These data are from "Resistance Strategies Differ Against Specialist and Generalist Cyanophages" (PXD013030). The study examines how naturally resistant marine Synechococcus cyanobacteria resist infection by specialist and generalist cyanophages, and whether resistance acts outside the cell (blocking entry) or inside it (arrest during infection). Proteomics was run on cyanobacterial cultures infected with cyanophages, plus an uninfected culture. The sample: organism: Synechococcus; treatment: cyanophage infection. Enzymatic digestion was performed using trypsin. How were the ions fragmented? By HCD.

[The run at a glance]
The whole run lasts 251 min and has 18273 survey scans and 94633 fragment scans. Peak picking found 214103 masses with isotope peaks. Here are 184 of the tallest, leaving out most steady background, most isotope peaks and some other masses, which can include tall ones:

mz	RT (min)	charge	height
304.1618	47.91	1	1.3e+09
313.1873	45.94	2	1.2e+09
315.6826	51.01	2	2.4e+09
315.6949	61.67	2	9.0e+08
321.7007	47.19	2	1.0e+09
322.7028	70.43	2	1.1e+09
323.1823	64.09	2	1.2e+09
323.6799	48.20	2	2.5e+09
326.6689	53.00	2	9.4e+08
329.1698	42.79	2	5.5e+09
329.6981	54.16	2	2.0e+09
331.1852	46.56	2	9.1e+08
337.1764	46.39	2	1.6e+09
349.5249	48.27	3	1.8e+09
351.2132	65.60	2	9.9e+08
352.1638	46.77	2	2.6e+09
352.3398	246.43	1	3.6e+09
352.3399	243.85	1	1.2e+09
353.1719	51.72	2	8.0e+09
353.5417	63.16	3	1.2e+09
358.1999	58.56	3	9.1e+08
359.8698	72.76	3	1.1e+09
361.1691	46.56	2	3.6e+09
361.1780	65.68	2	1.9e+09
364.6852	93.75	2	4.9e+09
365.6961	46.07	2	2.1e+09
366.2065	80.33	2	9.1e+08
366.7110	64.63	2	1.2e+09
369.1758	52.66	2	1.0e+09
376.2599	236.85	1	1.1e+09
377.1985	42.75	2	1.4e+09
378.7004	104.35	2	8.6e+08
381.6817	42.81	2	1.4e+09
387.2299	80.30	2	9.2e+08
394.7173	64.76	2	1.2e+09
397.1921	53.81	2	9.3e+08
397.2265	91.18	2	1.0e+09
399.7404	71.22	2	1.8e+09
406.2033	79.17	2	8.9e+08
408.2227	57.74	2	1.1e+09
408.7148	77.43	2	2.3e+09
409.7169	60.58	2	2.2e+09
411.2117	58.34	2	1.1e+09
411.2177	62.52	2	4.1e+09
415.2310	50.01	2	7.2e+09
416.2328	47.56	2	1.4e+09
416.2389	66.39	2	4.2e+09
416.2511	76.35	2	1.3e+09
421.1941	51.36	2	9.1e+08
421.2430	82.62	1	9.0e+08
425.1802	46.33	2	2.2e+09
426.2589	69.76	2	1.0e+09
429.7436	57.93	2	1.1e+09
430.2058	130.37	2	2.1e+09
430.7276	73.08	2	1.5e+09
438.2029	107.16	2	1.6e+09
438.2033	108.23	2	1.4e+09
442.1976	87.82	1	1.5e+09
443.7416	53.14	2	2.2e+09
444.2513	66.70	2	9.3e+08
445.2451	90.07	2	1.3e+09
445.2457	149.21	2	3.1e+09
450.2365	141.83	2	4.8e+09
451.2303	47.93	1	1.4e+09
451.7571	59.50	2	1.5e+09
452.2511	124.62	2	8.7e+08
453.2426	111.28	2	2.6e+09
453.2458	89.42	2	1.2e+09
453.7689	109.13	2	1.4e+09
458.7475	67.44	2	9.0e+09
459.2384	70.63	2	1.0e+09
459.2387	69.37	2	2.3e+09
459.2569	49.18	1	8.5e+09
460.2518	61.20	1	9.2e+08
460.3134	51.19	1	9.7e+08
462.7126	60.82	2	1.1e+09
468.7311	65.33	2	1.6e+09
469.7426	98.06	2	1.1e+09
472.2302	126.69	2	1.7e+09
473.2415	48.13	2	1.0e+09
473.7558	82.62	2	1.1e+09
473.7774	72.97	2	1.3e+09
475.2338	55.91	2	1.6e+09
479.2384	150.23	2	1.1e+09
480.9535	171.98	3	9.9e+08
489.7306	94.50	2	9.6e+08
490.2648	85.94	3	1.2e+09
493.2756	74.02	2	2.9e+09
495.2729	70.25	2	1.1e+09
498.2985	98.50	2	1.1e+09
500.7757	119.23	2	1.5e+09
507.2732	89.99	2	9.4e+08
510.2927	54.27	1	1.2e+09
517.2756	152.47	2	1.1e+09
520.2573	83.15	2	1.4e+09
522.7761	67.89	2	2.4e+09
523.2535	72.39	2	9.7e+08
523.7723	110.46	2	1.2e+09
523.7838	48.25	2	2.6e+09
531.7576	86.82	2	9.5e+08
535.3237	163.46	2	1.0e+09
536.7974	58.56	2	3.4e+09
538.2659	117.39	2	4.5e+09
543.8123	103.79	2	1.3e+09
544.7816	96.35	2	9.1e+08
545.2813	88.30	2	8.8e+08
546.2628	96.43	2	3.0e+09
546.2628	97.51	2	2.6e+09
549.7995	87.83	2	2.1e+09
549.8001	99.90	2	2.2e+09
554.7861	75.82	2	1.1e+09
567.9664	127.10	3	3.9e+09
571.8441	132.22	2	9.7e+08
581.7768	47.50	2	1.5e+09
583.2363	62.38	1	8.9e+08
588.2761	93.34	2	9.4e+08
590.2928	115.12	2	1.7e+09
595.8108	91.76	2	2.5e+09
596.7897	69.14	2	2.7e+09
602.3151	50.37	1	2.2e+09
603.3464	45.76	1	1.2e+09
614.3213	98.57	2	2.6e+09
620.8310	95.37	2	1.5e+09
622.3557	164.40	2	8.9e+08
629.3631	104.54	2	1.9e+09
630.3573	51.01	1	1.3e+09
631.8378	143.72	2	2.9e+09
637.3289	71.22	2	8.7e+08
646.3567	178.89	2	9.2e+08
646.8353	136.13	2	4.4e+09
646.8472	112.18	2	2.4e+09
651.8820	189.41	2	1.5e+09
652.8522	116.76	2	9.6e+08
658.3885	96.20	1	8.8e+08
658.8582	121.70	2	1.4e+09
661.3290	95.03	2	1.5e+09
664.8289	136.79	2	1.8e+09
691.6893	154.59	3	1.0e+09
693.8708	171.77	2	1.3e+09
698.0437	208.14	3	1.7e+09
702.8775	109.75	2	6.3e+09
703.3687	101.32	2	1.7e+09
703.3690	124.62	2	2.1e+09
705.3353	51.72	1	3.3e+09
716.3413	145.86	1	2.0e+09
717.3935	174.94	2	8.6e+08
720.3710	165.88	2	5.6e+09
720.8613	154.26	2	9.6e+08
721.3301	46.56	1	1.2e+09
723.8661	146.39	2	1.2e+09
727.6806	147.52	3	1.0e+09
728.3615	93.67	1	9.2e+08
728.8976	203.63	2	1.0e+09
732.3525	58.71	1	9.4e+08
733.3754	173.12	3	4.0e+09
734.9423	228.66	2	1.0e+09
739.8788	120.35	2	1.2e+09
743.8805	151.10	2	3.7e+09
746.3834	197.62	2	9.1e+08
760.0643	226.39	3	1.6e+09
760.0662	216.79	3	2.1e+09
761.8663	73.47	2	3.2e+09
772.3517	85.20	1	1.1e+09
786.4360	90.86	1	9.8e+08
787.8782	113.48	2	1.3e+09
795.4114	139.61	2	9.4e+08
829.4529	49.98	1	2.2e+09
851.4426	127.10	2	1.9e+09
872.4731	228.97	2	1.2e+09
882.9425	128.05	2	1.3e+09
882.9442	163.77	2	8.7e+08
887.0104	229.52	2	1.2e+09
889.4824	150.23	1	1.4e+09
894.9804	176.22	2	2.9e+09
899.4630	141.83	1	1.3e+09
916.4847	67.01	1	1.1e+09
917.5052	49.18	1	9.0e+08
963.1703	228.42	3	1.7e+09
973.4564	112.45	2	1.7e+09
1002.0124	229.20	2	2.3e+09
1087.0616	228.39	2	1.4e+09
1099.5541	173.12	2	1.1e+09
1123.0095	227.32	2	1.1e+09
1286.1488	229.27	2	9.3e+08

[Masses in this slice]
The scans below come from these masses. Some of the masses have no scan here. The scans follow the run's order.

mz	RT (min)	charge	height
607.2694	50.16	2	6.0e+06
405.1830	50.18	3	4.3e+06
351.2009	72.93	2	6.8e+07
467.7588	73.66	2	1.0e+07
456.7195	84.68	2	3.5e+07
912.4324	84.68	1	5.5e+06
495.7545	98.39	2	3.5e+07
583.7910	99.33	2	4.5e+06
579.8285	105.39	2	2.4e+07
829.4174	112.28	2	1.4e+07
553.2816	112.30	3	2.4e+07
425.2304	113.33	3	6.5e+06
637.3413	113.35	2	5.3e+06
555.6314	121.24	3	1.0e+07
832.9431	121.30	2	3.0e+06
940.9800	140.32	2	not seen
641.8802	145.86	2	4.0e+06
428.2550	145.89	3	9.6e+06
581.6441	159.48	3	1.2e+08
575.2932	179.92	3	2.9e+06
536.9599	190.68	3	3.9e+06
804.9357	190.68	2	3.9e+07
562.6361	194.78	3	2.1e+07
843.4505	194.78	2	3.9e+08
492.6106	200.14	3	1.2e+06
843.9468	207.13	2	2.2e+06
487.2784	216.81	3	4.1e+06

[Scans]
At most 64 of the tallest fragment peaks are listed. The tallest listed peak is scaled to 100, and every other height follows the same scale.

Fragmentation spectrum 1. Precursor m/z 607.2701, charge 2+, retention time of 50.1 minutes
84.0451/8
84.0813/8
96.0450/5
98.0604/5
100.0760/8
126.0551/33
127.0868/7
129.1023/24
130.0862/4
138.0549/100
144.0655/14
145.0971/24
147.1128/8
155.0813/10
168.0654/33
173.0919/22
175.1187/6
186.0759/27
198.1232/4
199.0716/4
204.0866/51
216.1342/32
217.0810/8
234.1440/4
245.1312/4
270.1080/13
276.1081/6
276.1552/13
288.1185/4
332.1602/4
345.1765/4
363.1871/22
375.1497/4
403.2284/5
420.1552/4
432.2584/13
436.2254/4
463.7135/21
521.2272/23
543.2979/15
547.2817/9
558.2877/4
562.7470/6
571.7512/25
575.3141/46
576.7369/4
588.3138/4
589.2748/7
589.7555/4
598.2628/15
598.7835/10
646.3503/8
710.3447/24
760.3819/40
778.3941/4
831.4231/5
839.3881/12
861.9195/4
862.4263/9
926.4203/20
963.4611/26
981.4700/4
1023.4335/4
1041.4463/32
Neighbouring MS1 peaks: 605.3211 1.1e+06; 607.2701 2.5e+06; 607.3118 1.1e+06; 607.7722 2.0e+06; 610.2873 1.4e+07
Peak identities: y1+ = 147.1128 | y2+ = 276.1552 | y3+ = 432.2584 | y4+ = 547.2817 | y5+ = 710.3447 | y6+ = 839.3881 | y7+ = 926.4203 | y7++ = 463.7135 | y8+ = 1041.4463 | y8++ = 521.2272 | y9++ = 571.7512 | b2+ = 173.0919 | b3+ = 288.1185 | b4+ = 375.1497 | y1-H2O+ = 129.1023 | y1-NH3+ = 130.0862 | y8-H2O+ = 1023.4335 | y9-H2O++ = 562.7470 | b2-H2O+ = 155.0813 | b3-H2O+ = 270.1080 | a2+ = 145.0971 | p-H2O++ = 598.2628 | immonium E-H2O = 84.0451 | immonium K-NH3 = 84.0813
Leading candidate: ATDSEYDREK
Conf.: 99%
Other contenders: -

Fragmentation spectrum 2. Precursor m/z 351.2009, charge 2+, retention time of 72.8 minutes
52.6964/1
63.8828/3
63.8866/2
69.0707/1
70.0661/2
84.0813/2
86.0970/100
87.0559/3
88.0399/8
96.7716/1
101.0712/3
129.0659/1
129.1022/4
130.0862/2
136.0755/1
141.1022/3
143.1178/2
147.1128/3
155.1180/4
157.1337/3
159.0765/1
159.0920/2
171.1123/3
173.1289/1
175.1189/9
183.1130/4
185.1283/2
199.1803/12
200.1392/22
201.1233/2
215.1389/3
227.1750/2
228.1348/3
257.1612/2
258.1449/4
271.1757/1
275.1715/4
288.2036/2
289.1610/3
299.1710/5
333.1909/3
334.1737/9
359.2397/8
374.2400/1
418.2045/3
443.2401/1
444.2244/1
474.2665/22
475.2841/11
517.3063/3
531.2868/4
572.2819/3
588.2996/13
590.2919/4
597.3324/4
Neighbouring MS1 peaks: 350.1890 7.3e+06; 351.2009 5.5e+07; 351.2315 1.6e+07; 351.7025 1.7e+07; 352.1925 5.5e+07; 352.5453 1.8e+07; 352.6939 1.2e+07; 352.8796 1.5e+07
Peak identities: y1+ = 175.1189 | y2+ = 288.2036 | y4+ = 474.2665 | y5+ = 531.2868 | b2+ = 171.1123 | b3+ = 228.1348 | b4+ = 299.1710 | y2-NH3+ = 271.1757 | a2+ = 143.1178 | a3+ = 200.1392 | int. GA-CO = 101.0712 | int. GA = 129.0659 | immonium L/I = 86.0970 | immonium D = 88.0399
Leading candidate: LGGADLR
Conf.: 60%
Other contenders: GAVDAIR - 15%
The fragments do not clearly separate these candidates.

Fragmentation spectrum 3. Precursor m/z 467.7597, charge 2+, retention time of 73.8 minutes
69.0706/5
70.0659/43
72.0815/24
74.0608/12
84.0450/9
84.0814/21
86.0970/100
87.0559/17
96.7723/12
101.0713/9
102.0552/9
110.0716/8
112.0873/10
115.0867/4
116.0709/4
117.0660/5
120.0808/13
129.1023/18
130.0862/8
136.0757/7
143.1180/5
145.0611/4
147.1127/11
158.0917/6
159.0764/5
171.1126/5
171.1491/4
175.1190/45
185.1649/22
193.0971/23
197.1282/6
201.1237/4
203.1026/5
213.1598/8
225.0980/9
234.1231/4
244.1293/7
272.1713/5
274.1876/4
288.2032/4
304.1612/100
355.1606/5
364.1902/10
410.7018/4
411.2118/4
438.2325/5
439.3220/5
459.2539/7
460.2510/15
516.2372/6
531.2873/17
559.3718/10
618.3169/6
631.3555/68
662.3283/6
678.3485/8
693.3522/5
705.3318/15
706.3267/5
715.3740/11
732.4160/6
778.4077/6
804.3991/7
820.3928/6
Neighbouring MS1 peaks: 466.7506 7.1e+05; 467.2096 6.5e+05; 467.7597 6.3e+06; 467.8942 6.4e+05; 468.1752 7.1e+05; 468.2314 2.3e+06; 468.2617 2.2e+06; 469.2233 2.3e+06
Peak identities: y1+ = 175.1190 | y2+ = 304.1612 | y6++ = 411.2118 | b2+ = 213.1598 | b5+ = 631.3555 | y1-NH3+ = 158.0917 | y5-NH3+ = 705.3318 | y6-NH3+ = 804.3991 | a2+ = 185.1649 | immonium V = 72.0815 | immonium E-H2O = 84.0450 | immonium L/I = 86.0970 | immonium E = 102.0552 | immonium R-NH3 = 112.0873 | immonium F = 120.0808
Leading candidate: IVFRDER
Conf.: 85%
Other contenders: -

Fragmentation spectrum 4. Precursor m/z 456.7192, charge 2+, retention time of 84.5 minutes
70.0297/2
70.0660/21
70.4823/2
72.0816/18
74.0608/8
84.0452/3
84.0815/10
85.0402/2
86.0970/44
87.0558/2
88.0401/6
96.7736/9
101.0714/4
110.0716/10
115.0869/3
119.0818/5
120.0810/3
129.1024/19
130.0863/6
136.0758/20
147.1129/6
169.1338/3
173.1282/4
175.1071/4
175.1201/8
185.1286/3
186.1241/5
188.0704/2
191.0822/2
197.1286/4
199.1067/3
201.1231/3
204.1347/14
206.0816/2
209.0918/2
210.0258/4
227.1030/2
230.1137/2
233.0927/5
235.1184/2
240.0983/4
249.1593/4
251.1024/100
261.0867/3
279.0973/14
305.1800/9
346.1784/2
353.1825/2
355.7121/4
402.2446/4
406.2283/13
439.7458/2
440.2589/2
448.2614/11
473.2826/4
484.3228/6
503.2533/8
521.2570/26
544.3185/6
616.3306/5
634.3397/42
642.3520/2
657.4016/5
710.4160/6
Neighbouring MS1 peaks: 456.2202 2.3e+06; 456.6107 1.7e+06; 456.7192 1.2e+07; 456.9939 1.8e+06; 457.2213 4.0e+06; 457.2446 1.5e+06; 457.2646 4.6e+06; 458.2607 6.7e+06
Peak identities: y1+ = 147.1129 | y2+ = 204.1347 | y3+ = 305.1800 | y4+ = 406.2283 | y5+ = 521.2570 | y6+ = 634.3397 | b2+ = 279.0973 | y1-H2O+ = 129.1024 | y1-NH3+ = 130.0863 | y2-H2O+ = 186.1241 | y6-H2O+ = 616.3306 | b2-H2O+ = 261.0867 | a1+ = 88.0401 | a2+ = 251.1024 | immonium T = 74.0608 | immonium K-NH3 = 84.0815 | immonium L/I = 86.0970 | immonium Y = 136.0758
Leading candidate: DYLDTTGK
Conf.: 95%
Other contenders: -

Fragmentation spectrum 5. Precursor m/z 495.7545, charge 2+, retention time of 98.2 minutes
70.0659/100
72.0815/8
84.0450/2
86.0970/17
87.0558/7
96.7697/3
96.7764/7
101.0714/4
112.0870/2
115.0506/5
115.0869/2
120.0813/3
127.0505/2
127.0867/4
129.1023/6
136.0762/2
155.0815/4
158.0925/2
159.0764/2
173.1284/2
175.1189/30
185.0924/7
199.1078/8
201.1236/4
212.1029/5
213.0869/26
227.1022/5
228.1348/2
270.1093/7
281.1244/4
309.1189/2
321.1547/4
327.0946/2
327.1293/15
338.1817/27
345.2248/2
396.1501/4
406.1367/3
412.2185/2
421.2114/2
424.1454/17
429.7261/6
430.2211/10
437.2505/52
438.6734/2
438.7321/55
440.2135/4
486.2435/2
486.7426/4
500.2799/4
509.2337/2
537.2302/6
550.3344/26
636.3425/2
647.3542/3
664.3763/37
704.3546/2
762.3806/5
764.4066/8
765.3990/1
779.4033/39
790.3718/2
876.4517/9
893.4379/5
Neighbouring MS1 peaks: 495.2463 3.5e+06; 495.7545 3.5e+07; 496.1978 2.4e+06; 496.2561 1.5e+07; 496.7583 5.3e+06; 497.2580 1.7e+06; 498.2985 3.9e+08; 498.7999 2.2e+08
Peak identities: y1+ = 175.1189 | y2+ = 338.1817 | y3+ = 437.2505 | y4+ = 550.3344 | y5+ = 664.3763 | y6+ = 779.4033 | y7+ = 876.4517 | y7++ = 438.7321 | b2+ = 115.0506 | b3+ = 212.1029 | b4+ = 327.1293 | y1-NH3+ = 158.0925 | y2-NH3+ = 321.1547 | y5-NH3+ = 647.3542 | y6-NH3+ = 762.3806 | y7-H2O++ = 429.7261 | y7-NH3++ = 430.2211 | b4-H2O+ = 309.1189 | b5-NH3+ = 424.1454 | b6-NH3+ = 537.2302 | a2+ = 87.0558 | int. GP-CO = 127.0867 | int. GP = 155.0815 | int. PD-CO = 185.0924 | int. PD = 213.0869 | int. NL = 228.1348 | int. GPD = 270.1093 | int. PDNL = 440.2135 | immonium P = 70.0659 | immonium V = 72.0815 | immonium L/I = 86.0970 | immonium R-NH3 = 112.0870 | immonium Y = 136.0762
Leading candidate: GGPDNLVYR
Conf.: 99%
Other contenders: -

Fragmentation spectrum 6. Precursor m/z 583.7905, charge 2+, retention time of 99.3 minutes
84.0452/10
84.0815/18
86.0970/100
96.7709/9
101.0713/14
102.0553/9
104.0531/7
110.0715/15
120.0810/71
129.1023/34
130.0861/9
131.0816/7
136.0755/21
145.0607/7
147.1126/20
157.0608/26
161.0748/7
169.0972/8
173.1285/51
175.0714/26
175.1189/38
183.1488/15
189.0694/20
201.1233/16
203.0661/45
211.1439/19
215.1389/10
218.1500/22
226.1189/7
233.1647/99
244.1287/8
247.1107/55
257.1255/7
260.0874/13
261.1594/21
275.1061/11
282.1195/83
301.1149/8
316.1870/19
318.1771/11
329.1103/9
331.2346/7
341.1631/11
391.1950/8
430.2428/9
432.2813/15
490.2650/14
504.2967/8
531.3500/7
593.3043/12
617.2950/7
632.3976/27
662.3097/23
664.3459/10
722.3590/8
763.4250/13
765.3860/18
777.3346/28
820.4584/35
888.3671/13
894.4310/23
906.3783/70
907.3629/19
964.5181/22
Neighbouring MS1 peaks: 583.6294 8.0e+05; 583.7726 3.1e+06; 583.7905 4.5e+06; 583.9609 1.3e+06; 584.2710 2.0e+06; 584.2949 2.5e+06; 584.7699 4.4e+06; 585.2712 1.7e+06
Peak identities: y1+ = 147.1126 | y2+ = 218.1500 | y3+ = 331.2346 | y4+ = 432.2813 | y5+ = 531.3500 | y6+ = 632.3976 | y8+ = 820.4584 | y10+ = 964.5181 | b2+ = 203.0661 | b3+ = 260.0874 | y1-H2O+ = 129.1023 | y1-NH3+ = 130.0861 | y2-NH3+ = 201.1233 | b4-H2O+ = 329.1103 | a2+ = 175.0714 | immonium K-NH3 = 84.0815 | immonium L/I = 86.0970 | immonium M = 104.0531
Leading candidate: SDGSGMTVTIAK
Conf.: 99%
Other contenders: -

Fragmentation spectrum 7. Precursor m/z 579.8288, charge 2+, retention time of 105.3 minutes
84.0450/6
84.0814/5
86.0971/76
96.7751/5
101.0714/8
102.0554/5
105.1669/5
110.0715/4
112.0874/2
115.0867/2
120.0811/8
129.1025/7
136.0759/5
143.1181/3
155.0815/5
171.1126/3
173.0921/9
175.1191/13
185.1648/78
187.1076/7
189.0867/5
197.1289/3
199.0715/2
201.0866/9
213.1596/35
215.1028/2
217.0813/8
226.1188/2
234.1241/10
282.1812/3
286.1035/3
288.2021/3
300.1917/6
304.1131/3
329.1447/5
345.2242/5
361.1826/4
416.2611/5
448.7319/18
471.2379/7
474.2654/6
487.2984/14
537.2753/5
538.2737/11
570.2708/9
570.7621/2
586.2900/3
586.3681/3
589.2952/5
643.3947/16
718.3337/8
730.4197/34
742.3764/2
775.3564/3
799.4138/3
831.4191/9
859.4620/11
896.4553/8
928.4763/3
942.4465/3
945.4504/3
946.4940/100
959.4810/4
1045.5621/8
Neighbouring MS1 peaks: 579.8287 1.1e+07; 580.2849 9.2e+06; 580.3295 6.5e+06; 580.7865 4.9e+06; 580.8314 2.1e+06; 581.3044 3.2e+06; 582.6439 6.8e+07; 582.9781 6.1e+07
Peak identities: y1+ = 175.1191 | y2+ = 288.2021 | y3+ = 345.2242 | y4+ = 416.2611 | y5+ = 487.2984 | y6+ = 586.3681 | y8+ = 730.4197 | y9+ = 859.4620 | y10+ = 946.4940 | y11+ = 1045.5621 | b2+ = 213.1596 | b3+ = 300.1917 | y10-H2O+ = 928.4763 | b3-H2O+ = 282.1812 | a2+ = 185.1648 | int. VA-CO = 143.1181 | int. VA = 171.1126 | int. VS = 187.1076 | int. SE-CO = 189.0867 | int. SE-H2O = 199.0715 | int. SE = 217.0813 | int. SES-H2O = 286.1035 | int. SES = 304.1131 | immonium E-H2O = 84.0450 | immonium L/I = 86.0971 | immonium E = 102.0554 | immonium R-NH3 = 112.0874
Leading candidate: IVSESGVAAGIR
Conf.: 99%
Other contenders: -

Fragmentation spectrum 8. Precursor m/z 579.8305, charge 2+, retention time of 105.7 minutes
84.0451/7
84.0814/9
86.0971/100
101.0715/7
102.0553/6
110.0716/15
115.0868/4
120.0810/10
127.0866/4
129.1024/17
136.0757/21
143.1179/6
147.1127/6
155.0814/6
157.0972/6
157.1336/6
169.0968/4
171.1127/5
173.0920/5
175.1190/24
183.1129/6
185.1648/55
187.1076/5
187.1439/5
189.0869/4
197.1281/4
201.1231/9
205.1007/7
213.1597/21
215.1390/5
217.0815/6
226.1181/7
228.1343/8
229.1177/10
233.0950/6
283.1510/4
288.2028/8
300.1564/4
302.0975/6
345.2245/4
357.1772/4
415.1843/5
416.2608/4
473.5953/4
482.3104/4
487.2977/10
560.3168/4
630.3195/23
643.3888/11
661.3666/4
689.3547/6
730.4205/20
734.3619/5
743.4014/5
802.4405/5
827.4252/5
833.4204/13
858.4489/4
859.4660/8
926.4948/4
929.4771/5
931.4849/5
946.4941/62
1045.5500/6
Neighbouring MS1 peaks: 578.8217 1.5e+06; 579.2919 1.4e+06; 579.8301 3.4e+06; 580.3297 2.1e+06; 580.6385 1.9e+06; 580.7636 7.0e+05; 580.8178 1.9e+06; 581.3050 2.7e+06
Same precursor as scan 7 and at about the same time. Recurring here: scan 7's y1+, y2+, y3+, y4+, y5+, y8+, y9+ and y10+.
Peak identities: y1+ = 175.1190 | y2+ = 288.2028 | y3+ = 345.2245 | y4+ = 416.2608 | y5+ = 487.2977 | y7+ = 643.3888 | y8+ = 730.4205 | y9+ = 859.4660 | y10+ = 946.4941 | b2+ = 213.1597 | y10-NH3+ = 929.4771 | a2+ = 185.1648 | int. GV-CO = 129.1024 | int. VA-CO = 143.1179 | int. GV = 157.0972 | int. VS-H2O = 169.0968 | int. VA = 171.1127 | int. VS = 187.1076 | int. SE-CO = 189.0869 | int. SE = 217.0815 | int. GVA = 228.1343 | immonium E-H2O = 84.0451 | immonium L/I = 86.0971 | immonium E = 102.0553
Leading candidate: IVSESGVAAGIR
Conf.: 99%
Other contenders: -

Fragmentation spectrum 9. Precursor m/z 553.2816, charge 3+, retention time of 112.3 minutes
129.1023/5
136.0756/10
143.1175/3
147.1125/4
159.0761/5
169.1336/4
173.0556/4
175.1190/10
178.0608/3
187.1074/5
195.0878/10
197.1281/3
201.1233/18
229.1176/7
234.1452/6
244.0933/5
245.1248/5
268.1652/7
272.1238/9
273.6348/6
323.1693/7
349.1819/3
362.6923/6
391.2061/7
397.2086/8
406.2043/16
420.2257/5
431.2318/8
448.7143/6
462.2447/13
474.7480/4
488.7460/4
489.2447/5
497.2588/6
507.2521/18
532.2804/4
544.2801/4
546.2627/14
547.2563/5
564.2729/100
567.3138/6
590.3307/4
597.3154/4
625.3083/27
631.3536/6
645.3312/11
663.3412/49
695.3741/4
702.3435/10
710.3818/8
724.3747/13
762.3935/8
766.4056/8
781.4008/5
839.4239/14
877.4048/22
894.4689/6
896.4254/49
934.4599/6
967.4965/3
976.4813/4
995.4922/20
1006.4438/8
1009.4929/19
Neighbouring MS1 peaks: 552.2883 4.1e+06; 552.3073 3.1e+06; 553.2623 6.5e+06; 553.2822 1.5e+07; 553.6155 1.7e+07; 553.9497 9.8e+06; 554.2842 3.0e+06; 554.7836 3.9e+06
Peak identities: y1+ = 175.1190 | y3+ = 349.1819 | y4+ = 406.2043 | y5+ = 507.2521 | y6+ = 564.2729 | y7+ = 663.3412 | y10+ = 934.4599 | b2+ = 195.0878 | b4+ = 391.2061 | b5+ = 462.2447 | b6+ = 625.3083 | b7+ = 724.3747 | b7++ = 362.6923 | b8+ = 781.4008 | b9+ = 896.4254 | b9++ = 448.7143 | b10+ = 995.4922 | y2-NH3+ = 245.1248 | y5-H2O+ = 489.2447 | y6-H2O+ = 546.2627 | y6-H2O++ = 273.6348 | y7-H2O+ = 645.3312 | y7-H2O++ = 323.1693 | a6+ = 597.3154 | a10+ = 967.4965 | int. GT = 159.0761 | int. PV-CO = 169.1336 | int. GD = 173.0556 | int. PV = 197.1281 | int. PVA = 268.1652 | int. VGD = 272.1238 | int. PVAY = 431.2318 | immonium Y = 136.0756
Leading candidate: GHPVAYVGDVVGTGSSR
Conf.: 99%
Other contenders: -

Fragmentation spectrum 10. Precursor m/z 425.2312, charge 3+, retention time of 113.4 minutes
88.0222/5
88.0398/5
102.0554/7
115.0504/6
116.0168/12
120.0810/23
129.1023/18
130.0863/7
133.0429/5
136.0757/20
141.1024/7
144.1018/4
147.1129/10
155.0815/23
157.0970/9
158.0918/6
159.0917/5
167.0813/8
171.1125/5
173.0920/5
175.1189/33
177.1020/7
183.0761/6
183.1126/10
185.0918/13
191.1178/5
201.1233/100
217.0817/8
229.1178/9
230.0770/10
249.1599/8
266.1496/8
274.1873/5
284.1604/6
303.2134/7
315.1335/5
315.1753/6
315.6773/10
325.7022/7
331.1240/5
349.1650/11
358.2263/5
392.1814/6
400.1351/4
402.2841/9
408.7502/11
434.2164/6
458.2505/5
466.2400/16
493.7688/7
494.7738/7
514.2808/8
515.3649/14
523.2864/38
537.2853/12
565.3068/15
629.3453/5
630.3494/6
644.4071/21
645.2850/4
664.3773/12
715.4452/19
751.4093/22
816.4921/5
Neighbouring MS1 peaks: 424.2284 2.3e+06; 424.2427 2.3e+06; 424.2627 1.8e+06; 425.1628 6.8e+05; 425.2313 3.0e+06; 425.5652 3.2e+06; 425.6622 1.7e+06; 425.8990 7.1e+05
Peak identities: y1+ = 175.1189 | y2+ = 303.2134 | y3+ = 402.2841 | y4+ = 515.3649 | y5+ = 644.4071 | y6+ = 715.4452 | y6++ = 358.2263 | y7+ = 816.4921 | y7++ = 408.7502 | y9++ = 494.7738 | y10++ = 523.2864 | b2+ = 229.1178 | y1-NH3+ = 158.0918 | y10-H2O++ = 514.2808 | a1+ = 88.0398 | a2+ = 201.1233 | int. GG = 115.0504 | int. TA-H2O = 155.0815 | int. LG = 171.1125 | int. TA = 173.0920 | int. DT = 217.0817 | int. GGD = 230.0770 | int. GGDT = 331.1240 | immonium E = 102.0554
Leading candidate: DLGGDTAELVKR
Conf.: 99%
Other contenders: -

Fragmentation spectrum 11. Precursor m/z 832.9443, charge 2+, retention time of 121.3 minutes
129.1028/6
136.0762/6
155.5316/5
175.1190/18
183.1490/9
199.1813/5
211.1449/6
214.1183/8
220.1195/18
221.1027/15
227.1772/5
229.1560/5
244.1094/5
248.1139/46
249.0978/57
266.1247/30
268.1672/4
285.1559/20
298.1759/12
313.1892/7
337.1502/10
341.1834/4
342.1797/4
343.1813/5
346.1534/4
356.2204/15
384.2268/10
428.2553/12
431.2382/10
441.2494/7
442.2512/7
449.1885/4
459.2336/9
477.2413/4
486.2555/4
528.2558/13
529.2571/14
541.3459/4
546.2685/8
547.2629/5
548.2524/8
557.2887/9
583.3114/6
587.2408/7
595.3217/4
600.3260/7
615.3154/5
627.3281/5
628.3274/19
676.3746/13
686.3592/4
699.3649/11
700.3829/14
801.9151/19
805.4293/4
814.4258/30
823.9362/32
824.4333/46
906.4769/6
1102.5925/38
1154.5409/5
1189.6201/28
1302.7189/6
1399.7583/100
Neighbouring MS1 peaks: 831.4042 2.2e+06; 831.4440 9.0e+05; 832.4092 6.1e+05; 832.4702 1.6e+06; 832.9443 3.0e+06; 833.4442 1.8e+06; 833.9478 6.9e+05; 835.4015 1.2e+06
Peak identities: y1+ = 175.1190 | y5+ = 676.3746 | y6+ = 805.4293 | y7+ = 906.4769 | y9+ = 1102.5925 | y10+ = 1189.6201 | y10++ = 595.3217 | y11+ = 1302.7189 | y12+ = 1399.7583 | y12++ = 700.3829 | b2+ = 266.1247 | b11++ = 600.3260 | b2-H2O+ = 248.1139 | b2-NH3+ = 249.0978 | b3-NH3+ = 346.1534 | b4-NH3+ = 459.2336 | b5-NH3+ = 546.2685 | b9-H2O++ = 486.2555 | p-H2O++ = 823.9362 | p-NH3++ = 824.4333 | int. PI-CO = 183.1490 | int. PI = 211.1449 | int. PIS = 298.1759 | immonium Y = 136.0762
Leading candidate: QHPISPVTEPLQYR
Conf.: 99%
Other contenders: -

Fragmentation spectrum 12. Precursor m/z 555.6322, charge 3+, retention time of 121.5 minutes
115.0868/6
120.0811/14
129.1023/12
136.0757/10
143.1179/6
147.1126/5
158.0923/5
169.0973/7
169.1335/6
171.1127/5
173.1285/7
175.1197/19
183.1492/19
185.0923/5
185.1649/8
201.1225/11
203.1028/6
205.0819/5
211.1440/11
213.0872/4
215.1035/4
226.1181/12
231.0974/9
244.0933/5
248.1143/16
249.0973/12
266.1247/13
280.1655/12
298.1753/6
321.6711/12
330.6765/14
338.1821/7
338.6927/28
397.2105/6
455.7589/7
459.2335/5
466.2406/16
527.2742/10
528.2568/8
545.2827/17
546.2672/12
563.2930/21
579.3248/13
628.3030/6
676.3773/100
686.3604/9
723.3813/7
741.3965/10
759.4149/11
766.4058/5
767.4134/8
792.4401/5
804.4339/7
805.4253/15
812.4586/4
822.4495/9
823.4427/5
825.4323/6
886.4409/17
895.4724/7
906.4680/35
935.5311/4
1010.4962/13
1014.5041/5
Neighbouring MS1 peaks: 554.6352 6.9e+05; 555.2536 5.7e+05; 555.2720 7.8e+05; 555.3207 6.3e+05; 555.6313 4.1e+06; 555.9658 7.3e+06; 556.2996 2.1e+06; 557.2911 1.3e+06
The same neutral mass as scan 11, in a different charge state and at about the same time. The peaks in common include scan 11's b2+, y1+, y5+, y6+ and y7+.
Peak identities: y1+ = 175.1197 | y2+ = 338.1821 | y3+ = 466.2406 | y4+ = 579.3248 | y5+ = 676.3773 | y5++ = 338.6927 | y6+ = 805.4253 | y7+ = 906.4680 | b2+ = 266.1247 | b5+ = 563.2930 | b6++ = 330.6765 | b7+ = 759.4149 | y1-NH3+ = 158.0923 | b2-H2O+ = 248.1143 | b2-NH3+ = 249.0973 | b4-NH3+ = 459.2335 | b5-H2O+ = 545.2827 | b5-NH3+ = 546.2672 | b6-H2O++ = 321.6711 | int. IS-CO = 173.1285 | int. PI-CO = 183.1492 | int. SP = 185.0923 | int. IS = 201.1225 | int. TE-CO = 203.1028 | int. PI = 211.1440 | int. TE-H2O = 213.0872 | int. TE = 231.0974 | int. PIS-H2O = 280.1655 | int. PIS = 298.1753 | immonium Y = 136.0757
Leading candidate: QHPISPVTEPLQYR
Conf.: 99%
Other contenders: -

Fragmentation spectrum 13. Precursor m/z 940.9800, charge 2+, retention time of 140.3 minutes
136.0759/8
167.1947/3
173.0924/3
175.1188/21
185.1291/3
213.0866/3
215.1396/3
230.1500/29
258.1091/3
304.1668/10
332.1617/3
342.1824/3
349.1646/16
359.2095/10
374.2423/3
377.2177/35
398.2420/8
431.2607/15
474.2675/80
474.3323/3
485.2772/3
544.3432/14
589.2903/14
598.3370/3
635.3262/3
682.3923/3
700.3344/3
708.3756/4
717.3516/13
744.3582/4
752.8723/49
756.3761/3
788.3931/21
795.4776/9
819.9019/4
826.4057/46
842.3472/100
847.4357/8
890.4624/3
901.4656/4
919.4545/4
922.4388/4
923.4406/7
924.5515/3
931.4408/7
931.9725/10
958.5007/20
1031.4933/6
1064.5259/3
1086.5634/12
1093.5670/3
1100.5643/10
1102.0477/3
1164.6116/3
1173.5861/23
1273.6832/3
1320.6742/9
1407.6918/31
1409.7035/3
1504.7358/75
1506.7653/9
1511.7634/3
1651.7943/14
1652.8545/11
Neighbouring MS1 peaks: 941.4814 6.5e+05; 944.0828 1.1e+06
Peak identities: y1+ = 175.1188 | y5+ = 589.2903 | y6+ = 717.3516 | y7+ = 788.3931 | y8+ = 901.4656 | y9+ = 958.5007 | y10+ = 1086.5634 | y11+ = 1173.5861 | y12+ = 1320.6742 | y15+ = 1651.7943 | y15++ = 826.4057 | y16++ = 890.4624 | b2+ = 230.1500 | b3+ = 377.2177 | b4+ = 474.2675 | b6+ = 708.3756 | b10+ = 1093.5670 | b11+ = 1164.6116 | b13+ = 1407.6918 | b14+ = 1504.7358 | b14++ = 752.8723 | y6-NH3+ = 700.3344 | b3-H2O+ = 359.2095 | b14-NH3++ = 744.3582 | p-H2O++ = 931.9725 | int. LA = 185.1291 | int. DP = 213.0866 | int. FPS = 332.1617
Leading candidate: TKFPSFSQGLAQDPTTR
Conf.: 99%
Other contenders: -

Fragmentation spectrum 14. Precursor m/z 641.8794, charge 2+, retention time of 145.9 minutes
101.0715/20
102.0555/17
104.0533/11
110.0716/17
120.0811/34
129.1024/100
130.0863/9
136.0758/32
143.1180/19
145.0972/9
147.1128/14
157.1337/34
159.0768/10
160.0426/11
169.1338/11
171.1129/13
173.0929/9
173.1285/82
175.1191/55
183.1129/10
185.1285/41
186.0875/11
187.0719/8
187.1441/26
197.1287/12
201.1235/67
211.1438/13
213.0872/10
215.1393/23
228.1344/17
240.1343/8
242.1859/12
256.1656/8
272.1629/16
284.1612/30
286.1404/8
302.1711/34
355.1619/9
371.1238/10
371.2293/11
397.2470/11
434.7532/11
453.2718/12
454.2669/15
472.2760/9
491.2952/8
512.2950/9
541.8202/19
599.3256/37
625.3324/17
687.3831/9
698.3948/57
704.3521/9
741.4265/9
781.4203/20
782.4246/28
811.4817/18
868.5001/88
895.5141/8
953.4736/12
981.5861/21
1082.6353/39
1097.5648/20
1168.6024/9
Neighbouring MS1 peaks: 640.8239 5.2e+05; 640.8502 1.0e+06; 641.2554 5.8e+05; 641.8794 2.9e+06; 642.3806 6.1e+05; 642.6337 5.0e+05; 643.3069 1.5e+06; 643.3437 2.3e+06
Peak identities: y1+ = 175.1191 | y4+ = 512.2950 | y5+ = 599.3256 | y6+ = 698.3948 | y7+ = 811.4817 | y8+ = 868.5001 | y8++ = 434.7532 | y9+ = 981.5861 | y9++ = 491.2952 | y10+ = 1082.6353 | y10++ = 541.8202 | b2+ = 201.1235 | b3+ = 302.1711 | b5+ = 472.2760 | b2-H2O+ = 183.1129 | b3-H2O+ = 284.1612 | b4-H2O+ = 397.2470 | b5-H2O+ = 454.2669 | a2+ = 173.1285 | int. LG-CO = 143.1180 | int. LG = 171.1129 | int. TL-CO = 187.1441 | int. TL-H2O = 197.1287 | int. TL = 215.1393 | int. TLG = 272.1629 | int. VTLG = 371.2293 | immonium H = 110.0716
Leading candidate: TVTLGIVSSLHR
Conf.: 99%
Other contenders: -

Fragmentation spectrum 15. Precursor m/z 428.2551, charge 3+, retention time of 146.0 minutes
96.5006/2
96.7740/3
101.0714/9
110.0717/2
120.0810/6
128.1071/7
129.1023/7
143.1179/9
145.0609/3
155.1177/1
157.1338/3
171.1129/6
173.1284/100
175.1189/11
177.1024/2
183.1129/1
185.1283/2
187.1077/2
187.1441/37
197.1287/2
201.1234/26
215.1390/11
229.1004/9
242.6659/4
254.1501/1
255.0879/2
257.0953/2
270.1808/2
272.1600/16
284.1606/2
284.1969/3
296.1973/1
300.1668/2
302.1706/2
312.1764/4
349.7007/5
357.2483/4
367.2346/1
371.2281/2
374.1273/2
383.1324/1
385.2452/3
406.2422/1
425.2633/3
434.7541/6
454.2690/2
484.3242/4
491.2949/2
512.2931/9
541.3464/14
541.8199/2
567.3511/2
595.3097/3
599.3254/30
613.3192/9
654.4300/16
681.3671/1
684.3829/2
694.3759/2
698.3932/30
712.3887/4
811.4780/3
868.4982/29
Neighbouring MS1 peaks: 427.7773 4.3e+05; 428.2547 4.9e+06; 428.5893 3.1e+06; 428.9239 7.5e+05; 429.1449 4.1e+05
The same neutral mass as scan 14, in a different charge state and at about the same time. Shared peaks include scan 14's y4+, y5+, y6+, y7+, y8+, y8++, y9++ and y10++.
Peak identities: y1+ = 175.1189 | y2+ = 312.1764 | y3+ = 425.2633 | y4+ = 512.2931 | y5+ = 599.3254 | y5++ = 300.1668 | y6+ = 698.3932 | y6++ = 349.7007 | y7+ = 811.4780 | y7++ = 406.2422 | y8+ = 868.4982 | y8++ = 434.7541 | y9++ = 491.2949 | y10++ = 541.8199 | b2+ = 201.1234 | b3+ = 302.1706 | y6-NH3+ = 681.3671 | b2-H2O+ = 183.1129 | b3-H2O+ = 284.1606 | b5-H2O+ = 454.2690 | b6-H2O+ = 567.3511 | a2+ = 173.1284 | int. LG-CO = 143.1179 | int. LG = 171.1129 | int. VS = 187.1077 | int. TL-CO = 187.1441 | int. TL-H2O = 197.1287 | int. TL = 215.1390 | int. TLG-H2O = 254.1501 | int. GIV = 270.1808 | int. TLG = 272.1600 | int. LGI = 284.1969 | int. VTLG = 371.2281 | int. TLGI = 385.2452 | immonium H = 110.0717
Leading candidate: TVTLGIVSSLHR
Conf.: 99%
Other contenders: -

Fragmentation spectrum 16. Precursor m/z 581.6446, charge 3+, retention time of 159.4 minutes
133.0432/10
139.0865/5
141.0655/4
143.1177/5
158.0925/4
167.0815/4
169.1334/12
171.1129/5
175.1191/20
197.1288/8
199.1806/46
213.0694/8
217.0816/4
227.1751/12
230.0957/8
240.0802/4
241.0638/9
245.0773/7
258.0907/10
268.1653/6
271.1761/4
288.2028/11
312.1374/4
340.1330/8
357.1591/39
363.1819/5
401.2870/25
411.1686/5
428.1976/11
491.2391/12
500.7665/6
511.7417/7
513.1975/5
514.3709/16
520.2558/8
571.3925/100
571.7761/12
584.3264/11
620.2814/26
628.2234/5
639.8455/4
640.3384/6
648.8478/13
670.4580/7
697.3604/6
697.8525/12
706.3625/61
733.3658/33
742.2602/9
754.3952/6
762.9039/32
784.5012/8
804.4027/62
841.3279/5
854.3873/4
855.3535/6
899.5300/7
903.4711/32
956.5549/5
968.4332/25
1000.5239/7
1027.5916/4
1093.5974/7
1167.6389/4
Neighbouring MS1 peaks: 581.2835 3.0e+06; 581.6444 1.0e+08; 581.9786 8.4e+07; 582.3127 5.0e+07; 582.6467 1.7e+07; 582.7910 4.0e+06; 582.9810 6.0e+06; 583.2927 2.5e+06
Peak identities: y1+ = 175.1191 | y2+ = 288.2028 | y3+ = 401.2870 | y4+ = 514.3709 | y5+ = 571.3925 | y6+ = 670.4580 | y7+ = 784.5012 | y8+ = 899.5300 | y9+ = 956.5549 | y10+ = 1027.5916 | b1+ = 171.1129 | y1-NH3+ = 158.0925 | y2-NH3+ = 271.1761 | a1+ = 143.1177
Leading candidate: (cam)-LLDEGMAGDNVGLLLR
Conf.: 55%
Other contenders: -

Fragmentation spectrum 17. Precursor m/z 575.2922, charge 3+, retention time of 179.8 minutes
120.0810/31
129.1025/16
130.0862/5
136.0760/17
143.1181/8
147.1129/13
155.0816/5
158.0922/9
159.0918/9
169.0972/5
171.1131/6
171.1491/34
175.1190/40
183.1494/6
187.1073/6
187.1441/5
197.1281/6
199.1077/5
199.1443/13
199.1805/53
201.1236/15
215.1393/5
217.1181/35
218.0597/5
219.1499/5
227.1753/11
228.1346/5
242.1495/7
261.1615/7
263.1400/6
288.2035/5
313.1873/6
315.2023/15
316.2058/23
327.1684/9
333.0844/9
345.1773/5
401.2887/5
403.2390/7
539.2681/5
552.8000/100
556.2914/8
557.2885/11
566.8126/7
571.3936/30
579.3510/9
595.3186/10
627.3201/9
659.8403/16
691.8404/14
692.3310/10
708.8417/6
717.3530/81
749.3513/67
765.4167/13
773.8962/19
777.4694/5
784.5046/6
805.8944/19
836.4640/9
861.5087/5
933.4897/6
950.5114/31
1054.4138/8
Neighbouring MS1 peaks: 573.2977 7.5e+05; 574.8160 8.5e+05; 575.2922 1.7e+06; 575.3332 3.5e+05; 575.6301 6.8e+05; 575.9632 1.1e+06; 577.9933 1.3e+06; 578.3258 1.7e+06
Peak identities: y1+ = 175.1190 | y2+ = 288.2035 | y3+ = 401.2887 | y5+ = 571.3936 | y7+ = 784.5046 | y12++ = 627.3201 | y13++ = 691.8404 | y14++ = 749.3513 | y15++ = 805.8944 | b2+ = 227.1753 | b10+ = 1054.4138 | y1-NH3+ = 158.0922 | y12-CH4SO++ = 595.3186 | y13-CH4SO++ = 659.8403 | y14-CH4SO++ = 717.3530 | y15-CH4SO++ = 773.8962 | a2+ = 199.1805
Leading candidate: LLDEGM(ox)AGDNVGLLLR, carrying a sodium ion in place of a proton (+21.982 Da) at an undetermined site
Conf.: 90%
Other contenders: -

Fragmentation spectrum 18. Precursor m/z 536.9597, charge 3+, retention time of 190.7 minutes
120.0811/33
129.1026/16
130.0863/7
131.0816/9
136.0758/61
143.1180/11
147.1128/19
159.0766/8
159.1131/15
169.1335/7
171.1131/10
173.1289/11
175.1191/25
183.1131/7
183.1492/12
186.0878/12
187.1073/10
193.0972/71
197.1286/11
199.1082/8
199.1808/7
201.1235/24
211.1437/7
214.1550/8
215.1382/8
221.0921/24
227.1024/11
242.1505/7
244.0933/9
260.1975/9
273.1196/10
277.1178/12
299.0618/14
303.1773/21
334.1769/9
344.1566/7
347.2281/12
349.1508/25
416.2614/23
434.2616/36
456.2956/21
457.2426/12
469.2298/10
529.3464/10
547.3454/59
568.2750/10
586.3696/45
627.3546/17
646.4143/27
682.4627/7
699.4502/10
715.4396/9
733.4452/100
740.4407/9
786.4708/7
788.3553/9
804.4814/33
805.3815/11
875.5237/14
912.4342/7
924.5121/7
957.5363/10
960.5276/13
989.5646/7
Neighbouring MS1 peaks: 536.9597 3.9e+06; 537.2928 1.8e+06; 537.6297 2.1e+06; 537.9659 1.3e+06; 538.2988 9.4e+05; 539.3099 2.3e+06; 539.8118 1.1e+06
Peak identities: y1+ = 147.1128 | y2+ = 260.1975 | y3+ = 347.2281 | y4+ = 434.2616 | y5+ = 547.3454 | y6+ = 646.4143 | y7+ = 733.4452 | y8+ = 804.4814 | y9+ = 875.5237 | y10+ = 989.5646 | b2+ = 221.0921 | b3+ = 349.1508 | b8+ = 805.3815 | y1-H2O+ = 129.1026 | y1-NH3+ = 130.0863 | y7-H2O+ = 715.4396 | y8-H2O+ = 786.4708 | b8-NH3+ = 788.3553 | a2+ = 193.0972 | int. SA-CO = 131.0816 | int. SA = 159.0766 | int. SV-CO = 159.1131 | int. LS-CO = 173.1289 | int. LS-H2O = 183.1131 | int. AN = 186.0878 | int. SV = 187.1073 | int. LS = 201.1235 | int. QL-CO = 214.1550 | int. QL = 242.1505 | int. SAN = 273.1196 | int. SANA = 344.1566 | immonium Y = 136.0758
Leading candidate: GYQLSANAASVLSSLK
Conf.: 99%
Other contenders: -

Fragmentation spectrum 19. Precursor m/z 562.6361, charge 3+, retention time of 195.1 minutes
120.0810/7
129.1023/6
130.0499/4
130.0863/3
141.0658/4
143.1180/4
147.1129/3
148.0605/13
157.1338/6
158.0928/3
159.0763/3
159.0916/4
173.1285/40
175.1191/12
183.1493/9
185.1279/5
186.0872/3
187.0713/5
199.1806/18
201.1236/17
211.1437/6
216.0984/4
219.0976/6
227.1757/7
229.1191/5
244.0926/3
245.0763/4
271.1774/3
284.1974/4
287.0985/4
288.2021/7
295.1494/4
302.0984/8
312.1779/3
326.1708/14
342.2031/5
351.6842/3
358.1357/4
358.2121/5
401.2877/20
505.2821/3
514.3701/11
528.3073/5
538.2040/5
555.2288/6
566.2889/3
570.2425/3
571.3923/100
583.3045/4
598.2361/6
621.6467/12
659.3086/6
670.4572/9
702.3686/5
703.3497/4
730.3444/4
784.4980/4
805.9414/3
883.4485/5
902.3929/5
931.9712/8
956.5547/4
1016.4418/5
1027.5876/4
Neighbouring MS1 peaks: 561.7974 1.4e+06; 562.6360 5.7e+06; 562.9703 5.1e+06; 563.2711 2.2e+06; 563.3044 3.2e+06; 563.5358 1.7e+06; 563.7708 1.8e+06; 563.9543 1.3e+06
Relative to scan 17, the neutral mass is about 37.97 Da lighter. Recurring here: that scan's b2+, y1+, y2+, y3+, y5+ and y7+. Moved by the same mass: that scan's b10+ to 1016.4418.
Peak identities: y1+ = 175.1191 | y2+ = 288.2021 | y3+ = 401.2877 | y4+ = 514.3701 | y5+ = 571.3923 | y6+ = 670.4572 | y7+ = 784.4980 | y9+ = 956.5547 | y10+ = 1027.5876 | b2+ = 227.1757 | b3+ = 342.2031 | b6+ = 659.3086 | b7+ = 730.3444 | b9+ = 902.3929 | b10+ = 1016.4418 | y1-NH3+ = 158.0928 | y2-NH3+ = 271.1774 | a2+ = 199.1806 | int. EG-CO = 159.0763 | int. EG = 187.0713 | int. LD-CO = 201.1236 | int. LD = 229.1191 | int. AGD = 244.0926 | int. DE = 245.0763 | int. GLL = 284.1974 | int. GDN = 287.0985 | int. DEG = 302.0984 | int. AGDN = 358.1357
Leading candidate: LLDEGMAGDNVGLLLR
Conf.: 99%
Other contenders: -

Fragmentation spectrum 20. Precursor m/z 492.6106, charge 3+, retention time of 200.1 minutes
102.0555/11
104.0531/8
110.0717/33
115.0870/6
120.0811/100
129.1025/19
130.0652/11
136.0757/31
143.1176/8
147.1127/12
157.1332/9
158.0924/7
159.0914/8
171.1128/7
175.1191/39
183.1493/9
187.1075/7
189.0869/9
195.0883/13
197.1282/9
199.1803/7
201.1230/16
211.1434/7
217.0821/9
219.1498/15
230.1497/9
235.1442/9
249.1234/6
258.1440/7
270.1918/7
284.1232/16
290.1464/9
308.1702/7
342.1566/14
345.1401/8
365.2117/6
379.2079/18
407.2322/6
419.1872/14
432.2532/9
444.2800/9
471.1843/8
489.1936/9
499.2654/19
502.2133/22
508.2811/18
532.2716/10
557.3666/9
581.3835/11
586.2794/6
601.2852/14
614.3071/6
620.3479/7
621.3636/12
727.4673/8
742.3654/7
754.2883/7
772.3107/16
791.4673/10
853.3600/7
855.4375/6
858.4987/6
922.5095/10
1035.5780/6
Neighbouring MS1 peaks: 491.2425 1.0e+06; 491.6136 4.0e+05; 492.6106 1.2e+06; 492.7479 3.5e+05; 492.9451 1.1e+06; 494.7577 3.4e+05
Peak identities: y1+ = 147.1127 | y3+ = 407.2322 | y4+ = 508.2811 | y5+ = 621.3636 | y7+ = 791.4673 | y8+ = 922.5095 | b7+ = 742.3654 | y1-H2O+ = 129.1025 | y4-CH4SO+ = 444.2800 | y5-CH4SO+ = 557.3666 | y7-CH4SO+ = 727.4673 | a2+ = 219.1498 | int. GHL = 308.1702 | int. FGH = 342.1566 | immonium M = 104.0531 | immonium H = 110.0717 | immonium F = 120.0811
Leading candidate: VFGHLMGLLTM(ox)IK
Conf.: 99%
Other contenders: -

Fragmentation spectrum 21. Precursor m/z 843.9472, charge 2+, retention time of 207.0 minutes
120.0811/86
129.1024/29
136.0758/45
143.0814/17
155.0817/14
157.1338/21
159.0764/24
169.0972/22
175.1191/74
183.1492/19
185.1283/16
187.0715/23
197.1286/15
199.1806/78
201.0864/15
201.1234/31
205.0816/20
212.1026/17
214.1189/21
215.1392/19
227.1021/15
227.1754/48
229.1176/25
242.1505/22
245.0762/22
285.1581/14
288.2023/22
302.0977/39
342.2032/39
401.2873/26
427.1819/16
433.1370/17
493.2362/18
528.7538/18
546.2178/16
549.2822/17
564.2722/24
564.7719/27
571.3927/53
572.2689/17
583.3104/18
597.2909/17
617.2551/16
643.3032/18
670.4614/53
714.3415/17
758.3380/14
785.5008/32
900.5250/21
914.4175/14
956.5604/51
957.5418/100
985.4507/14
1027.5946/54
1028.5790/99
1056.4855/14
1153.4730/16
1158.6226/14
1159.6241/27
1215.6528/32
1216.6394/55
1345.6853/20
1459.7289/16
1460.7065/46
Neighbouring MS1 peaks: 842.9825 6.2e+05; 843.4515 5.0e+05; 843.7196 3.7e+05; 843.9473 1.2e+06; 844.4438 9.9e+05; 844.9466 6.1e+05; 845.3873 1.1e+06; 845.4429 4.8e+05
Relative to scan 19, the neutral mass is about 0.99 Da heavier. Recurring here: scan 19's b2+, b3+, y1+, y2+, y3+, y5+ and y6+. Moved by the same mass: that scan's y7+ to 785.5008, y9+ to 957.5418, y10+ to 1028.5790.
Peak identities: y1+ = 175.1191 | y2+ = 288.2023 | y3+ = 401.2873 | y5+ = 571.3927 | y6+ = 670.4614 | y7+ = 785.5008 | y8+ = 900.5250 | y9+ = 957.5418 | y10+ = 1028.5790 | y11+ = 1159.6241 | y12+ = 1216.6394 | y13+ = 1345.6853 | y14+ = 1460.7065 | b2+ = 227.1754 | b3+ = 342.2032 | a2+ = 199.1806 | int. EG-CO = 159.0764 | int. EG = 187.0715 | int. LD-CO = 201.1234 | int. LD = 229.1176 | int. DE = 245.0762 | int. DEG = 302.0977 | int. DEGM = 433.1370
Leading candidate: LLDEGMAGDN(deam)VGLLLR
Conf.: 99%
Other contenders: -

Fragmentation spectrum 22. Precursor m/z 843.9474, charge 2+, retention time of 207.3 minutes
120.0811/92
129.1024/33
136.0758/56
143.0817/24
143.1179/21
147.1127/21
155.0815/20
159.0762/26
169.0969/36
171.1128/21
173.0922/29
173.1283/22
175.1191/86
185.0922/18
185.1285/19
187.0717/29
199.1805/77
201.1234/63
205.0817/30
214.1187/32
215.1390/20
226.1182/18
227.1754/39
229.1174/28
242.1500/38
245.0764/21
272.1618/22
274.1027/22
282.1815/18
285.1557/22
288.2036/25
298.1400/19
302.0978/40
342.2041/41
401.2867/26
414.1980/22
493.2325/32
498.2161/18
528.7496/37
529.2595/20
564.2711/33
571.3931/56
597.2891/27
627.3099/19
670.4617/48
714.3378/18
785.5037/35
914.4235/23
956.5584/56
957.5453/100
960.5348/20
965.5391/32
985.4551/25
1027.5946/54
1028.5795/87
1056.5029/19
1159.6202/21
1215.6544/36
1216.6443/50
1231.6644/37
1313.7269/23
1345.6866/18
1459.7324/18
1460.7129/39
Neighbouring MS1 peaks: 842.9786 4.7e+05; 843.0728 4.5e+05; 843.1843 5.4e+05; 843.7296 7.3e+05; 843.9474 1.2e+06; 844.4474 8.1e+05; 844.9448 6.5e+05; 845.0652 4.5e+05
The same precursor as scan 21 and at about the same time. Shared peaks include that scan's y6+, y7+, y9+, y10+, y11+, y12+, y13+ and y14+.
Peak identities: y1+ = 175.1191 | y2+ = 288.2036 | y3+ = 401.2867 | y5+ = 571.3931 | y6+ = 670.4617 | y7+ = 785.5037 | y9+ = 957.5453 | y10+ = 1028.5795 | y11+ = 1159.6202 | y12+ = 1216.6443 | y13+ = 1345.6866 | y14+ = 1460.7129 | b2+ = 227.1754 | b3+ = 342.2041 | a2+ = 199.1805 | int. DEG = 302.0978
Leading candidate: LLDEGMAGDN(deam)VGLLLR
Conf.: 99%
Other contenders: -

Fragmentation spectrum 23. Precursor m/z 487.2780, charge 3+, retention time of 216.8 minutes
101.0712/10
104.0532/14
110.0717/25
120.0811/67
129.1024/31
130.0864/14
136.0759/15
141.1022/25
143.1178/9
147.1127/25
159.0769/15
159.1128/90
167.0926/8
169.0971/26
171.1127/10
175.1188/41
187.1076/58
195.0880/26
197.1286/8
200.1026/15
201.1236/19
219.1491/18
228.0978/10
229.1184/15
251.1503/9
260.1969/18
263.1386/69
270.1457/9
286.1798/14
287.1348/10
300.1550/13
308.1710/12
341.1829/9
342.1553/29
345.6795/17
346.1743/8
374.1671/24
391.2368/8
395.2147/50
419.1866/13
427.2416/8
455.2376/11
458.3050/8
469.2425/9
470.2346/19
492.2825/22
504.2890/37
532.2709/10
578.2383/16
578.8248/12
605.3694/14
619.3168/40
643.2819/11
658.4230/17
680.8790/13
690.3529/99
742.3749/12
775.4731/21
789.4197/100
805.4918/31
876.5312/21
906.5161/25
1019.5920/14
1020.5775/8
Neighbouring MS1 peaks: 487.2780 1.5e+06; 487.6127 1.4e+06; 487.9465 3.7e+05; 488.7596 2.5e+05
Relative to scan 20, the neutral mass is about 16.00 Da lighter. Shared peaks include scan 20's b7+ and y1+. Shifted by that mass: scan 20's y3+ to 391.2368, y4+ to 492.2825, y5+ to 605.3694, y7+ to 775.4731, y8+ to 906.5161.
Peak identities: y1+ = 147.1127 | y2+ = 260.1969 | y3+ = 391.2368 | y4+ = 492.2825 | y5+ = 605.3694 | y7+ = 775.4731 | y8+ = 906.5161 | y9+ = 1019.5920 | y10++ = 578.8248 | y12++ = 680.8790 | b7+ = 742.3749 | y1-H2O+ = 129.1024 | y1-NH3+ = 130.0864 | a2+ = 219.1491 | int. GHL = 308.1710 | int. FGH = 342.1553 | int. FGHL = 455.2376 | immonium M = 104.0532 | immonium H = 110.0717 | immonium F = 120.0811
Leading candidate: VFGHLMGLLTMIK
Conf.: 99%
Other contenders: -

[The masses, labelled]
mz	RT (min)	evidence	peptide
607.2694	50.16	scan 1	ATDSEYDREK
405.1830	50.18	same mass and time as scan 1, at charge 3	ATDSEYDREK
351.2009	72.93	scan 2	LGGADLR (uncertain)
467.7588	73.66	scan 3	IVFRDER
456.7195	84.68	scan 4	DYLDTTGK
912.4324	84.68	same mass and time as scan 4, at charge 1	DYLDTTGK
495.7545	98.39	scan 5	GGPDNLVYR
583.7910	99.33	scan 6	SDGSGMTVTIAK
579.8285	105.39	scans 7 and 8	IVSESGVAAGIR
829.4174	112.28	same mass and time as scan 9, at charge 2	GHPVAYVGDVVGTGSSR
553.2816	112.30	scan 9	GHPVAYVGDVVGTGSSR
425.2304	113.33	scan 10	DLGGDTAELVKR
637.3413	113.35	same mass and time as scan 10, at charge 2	DLGGDTAELVKR
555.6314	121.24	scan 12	QHPISPVTEPLQYR
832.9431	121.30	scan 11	QHPISPVTEPLQYR
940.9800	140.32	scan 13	TKFPSFSQGLAQDPTTR
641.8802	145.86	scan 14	TVTLGIVSSLHR
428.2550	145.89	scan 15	TVTLGIVSSLHR
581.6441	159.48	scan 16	(cam)-LLDEGMAGDNVGLLLR (uncertain)
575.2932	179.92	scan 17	LLDEGM(ox)AGDNVGLLLR plus a sodium ion in place of a proton (+21.982 Da), site not determined
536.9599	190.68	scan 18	GYQLSANAASVLSSLK
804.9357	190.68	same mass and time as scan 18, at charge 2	GYQLSANAASVLSSLK
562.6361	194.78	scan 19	LLDEGMAGDNVGLLLR
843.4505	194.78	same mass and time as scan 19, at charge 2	LLDEGMAGDNVGLLLR
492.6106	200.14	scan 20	VFGHLMGLLTM(ox)IK
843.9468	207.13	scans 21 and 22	LLDEGMAGDN(deam)VGLLLR
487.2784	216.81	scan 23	VFGHLMGLLTMIK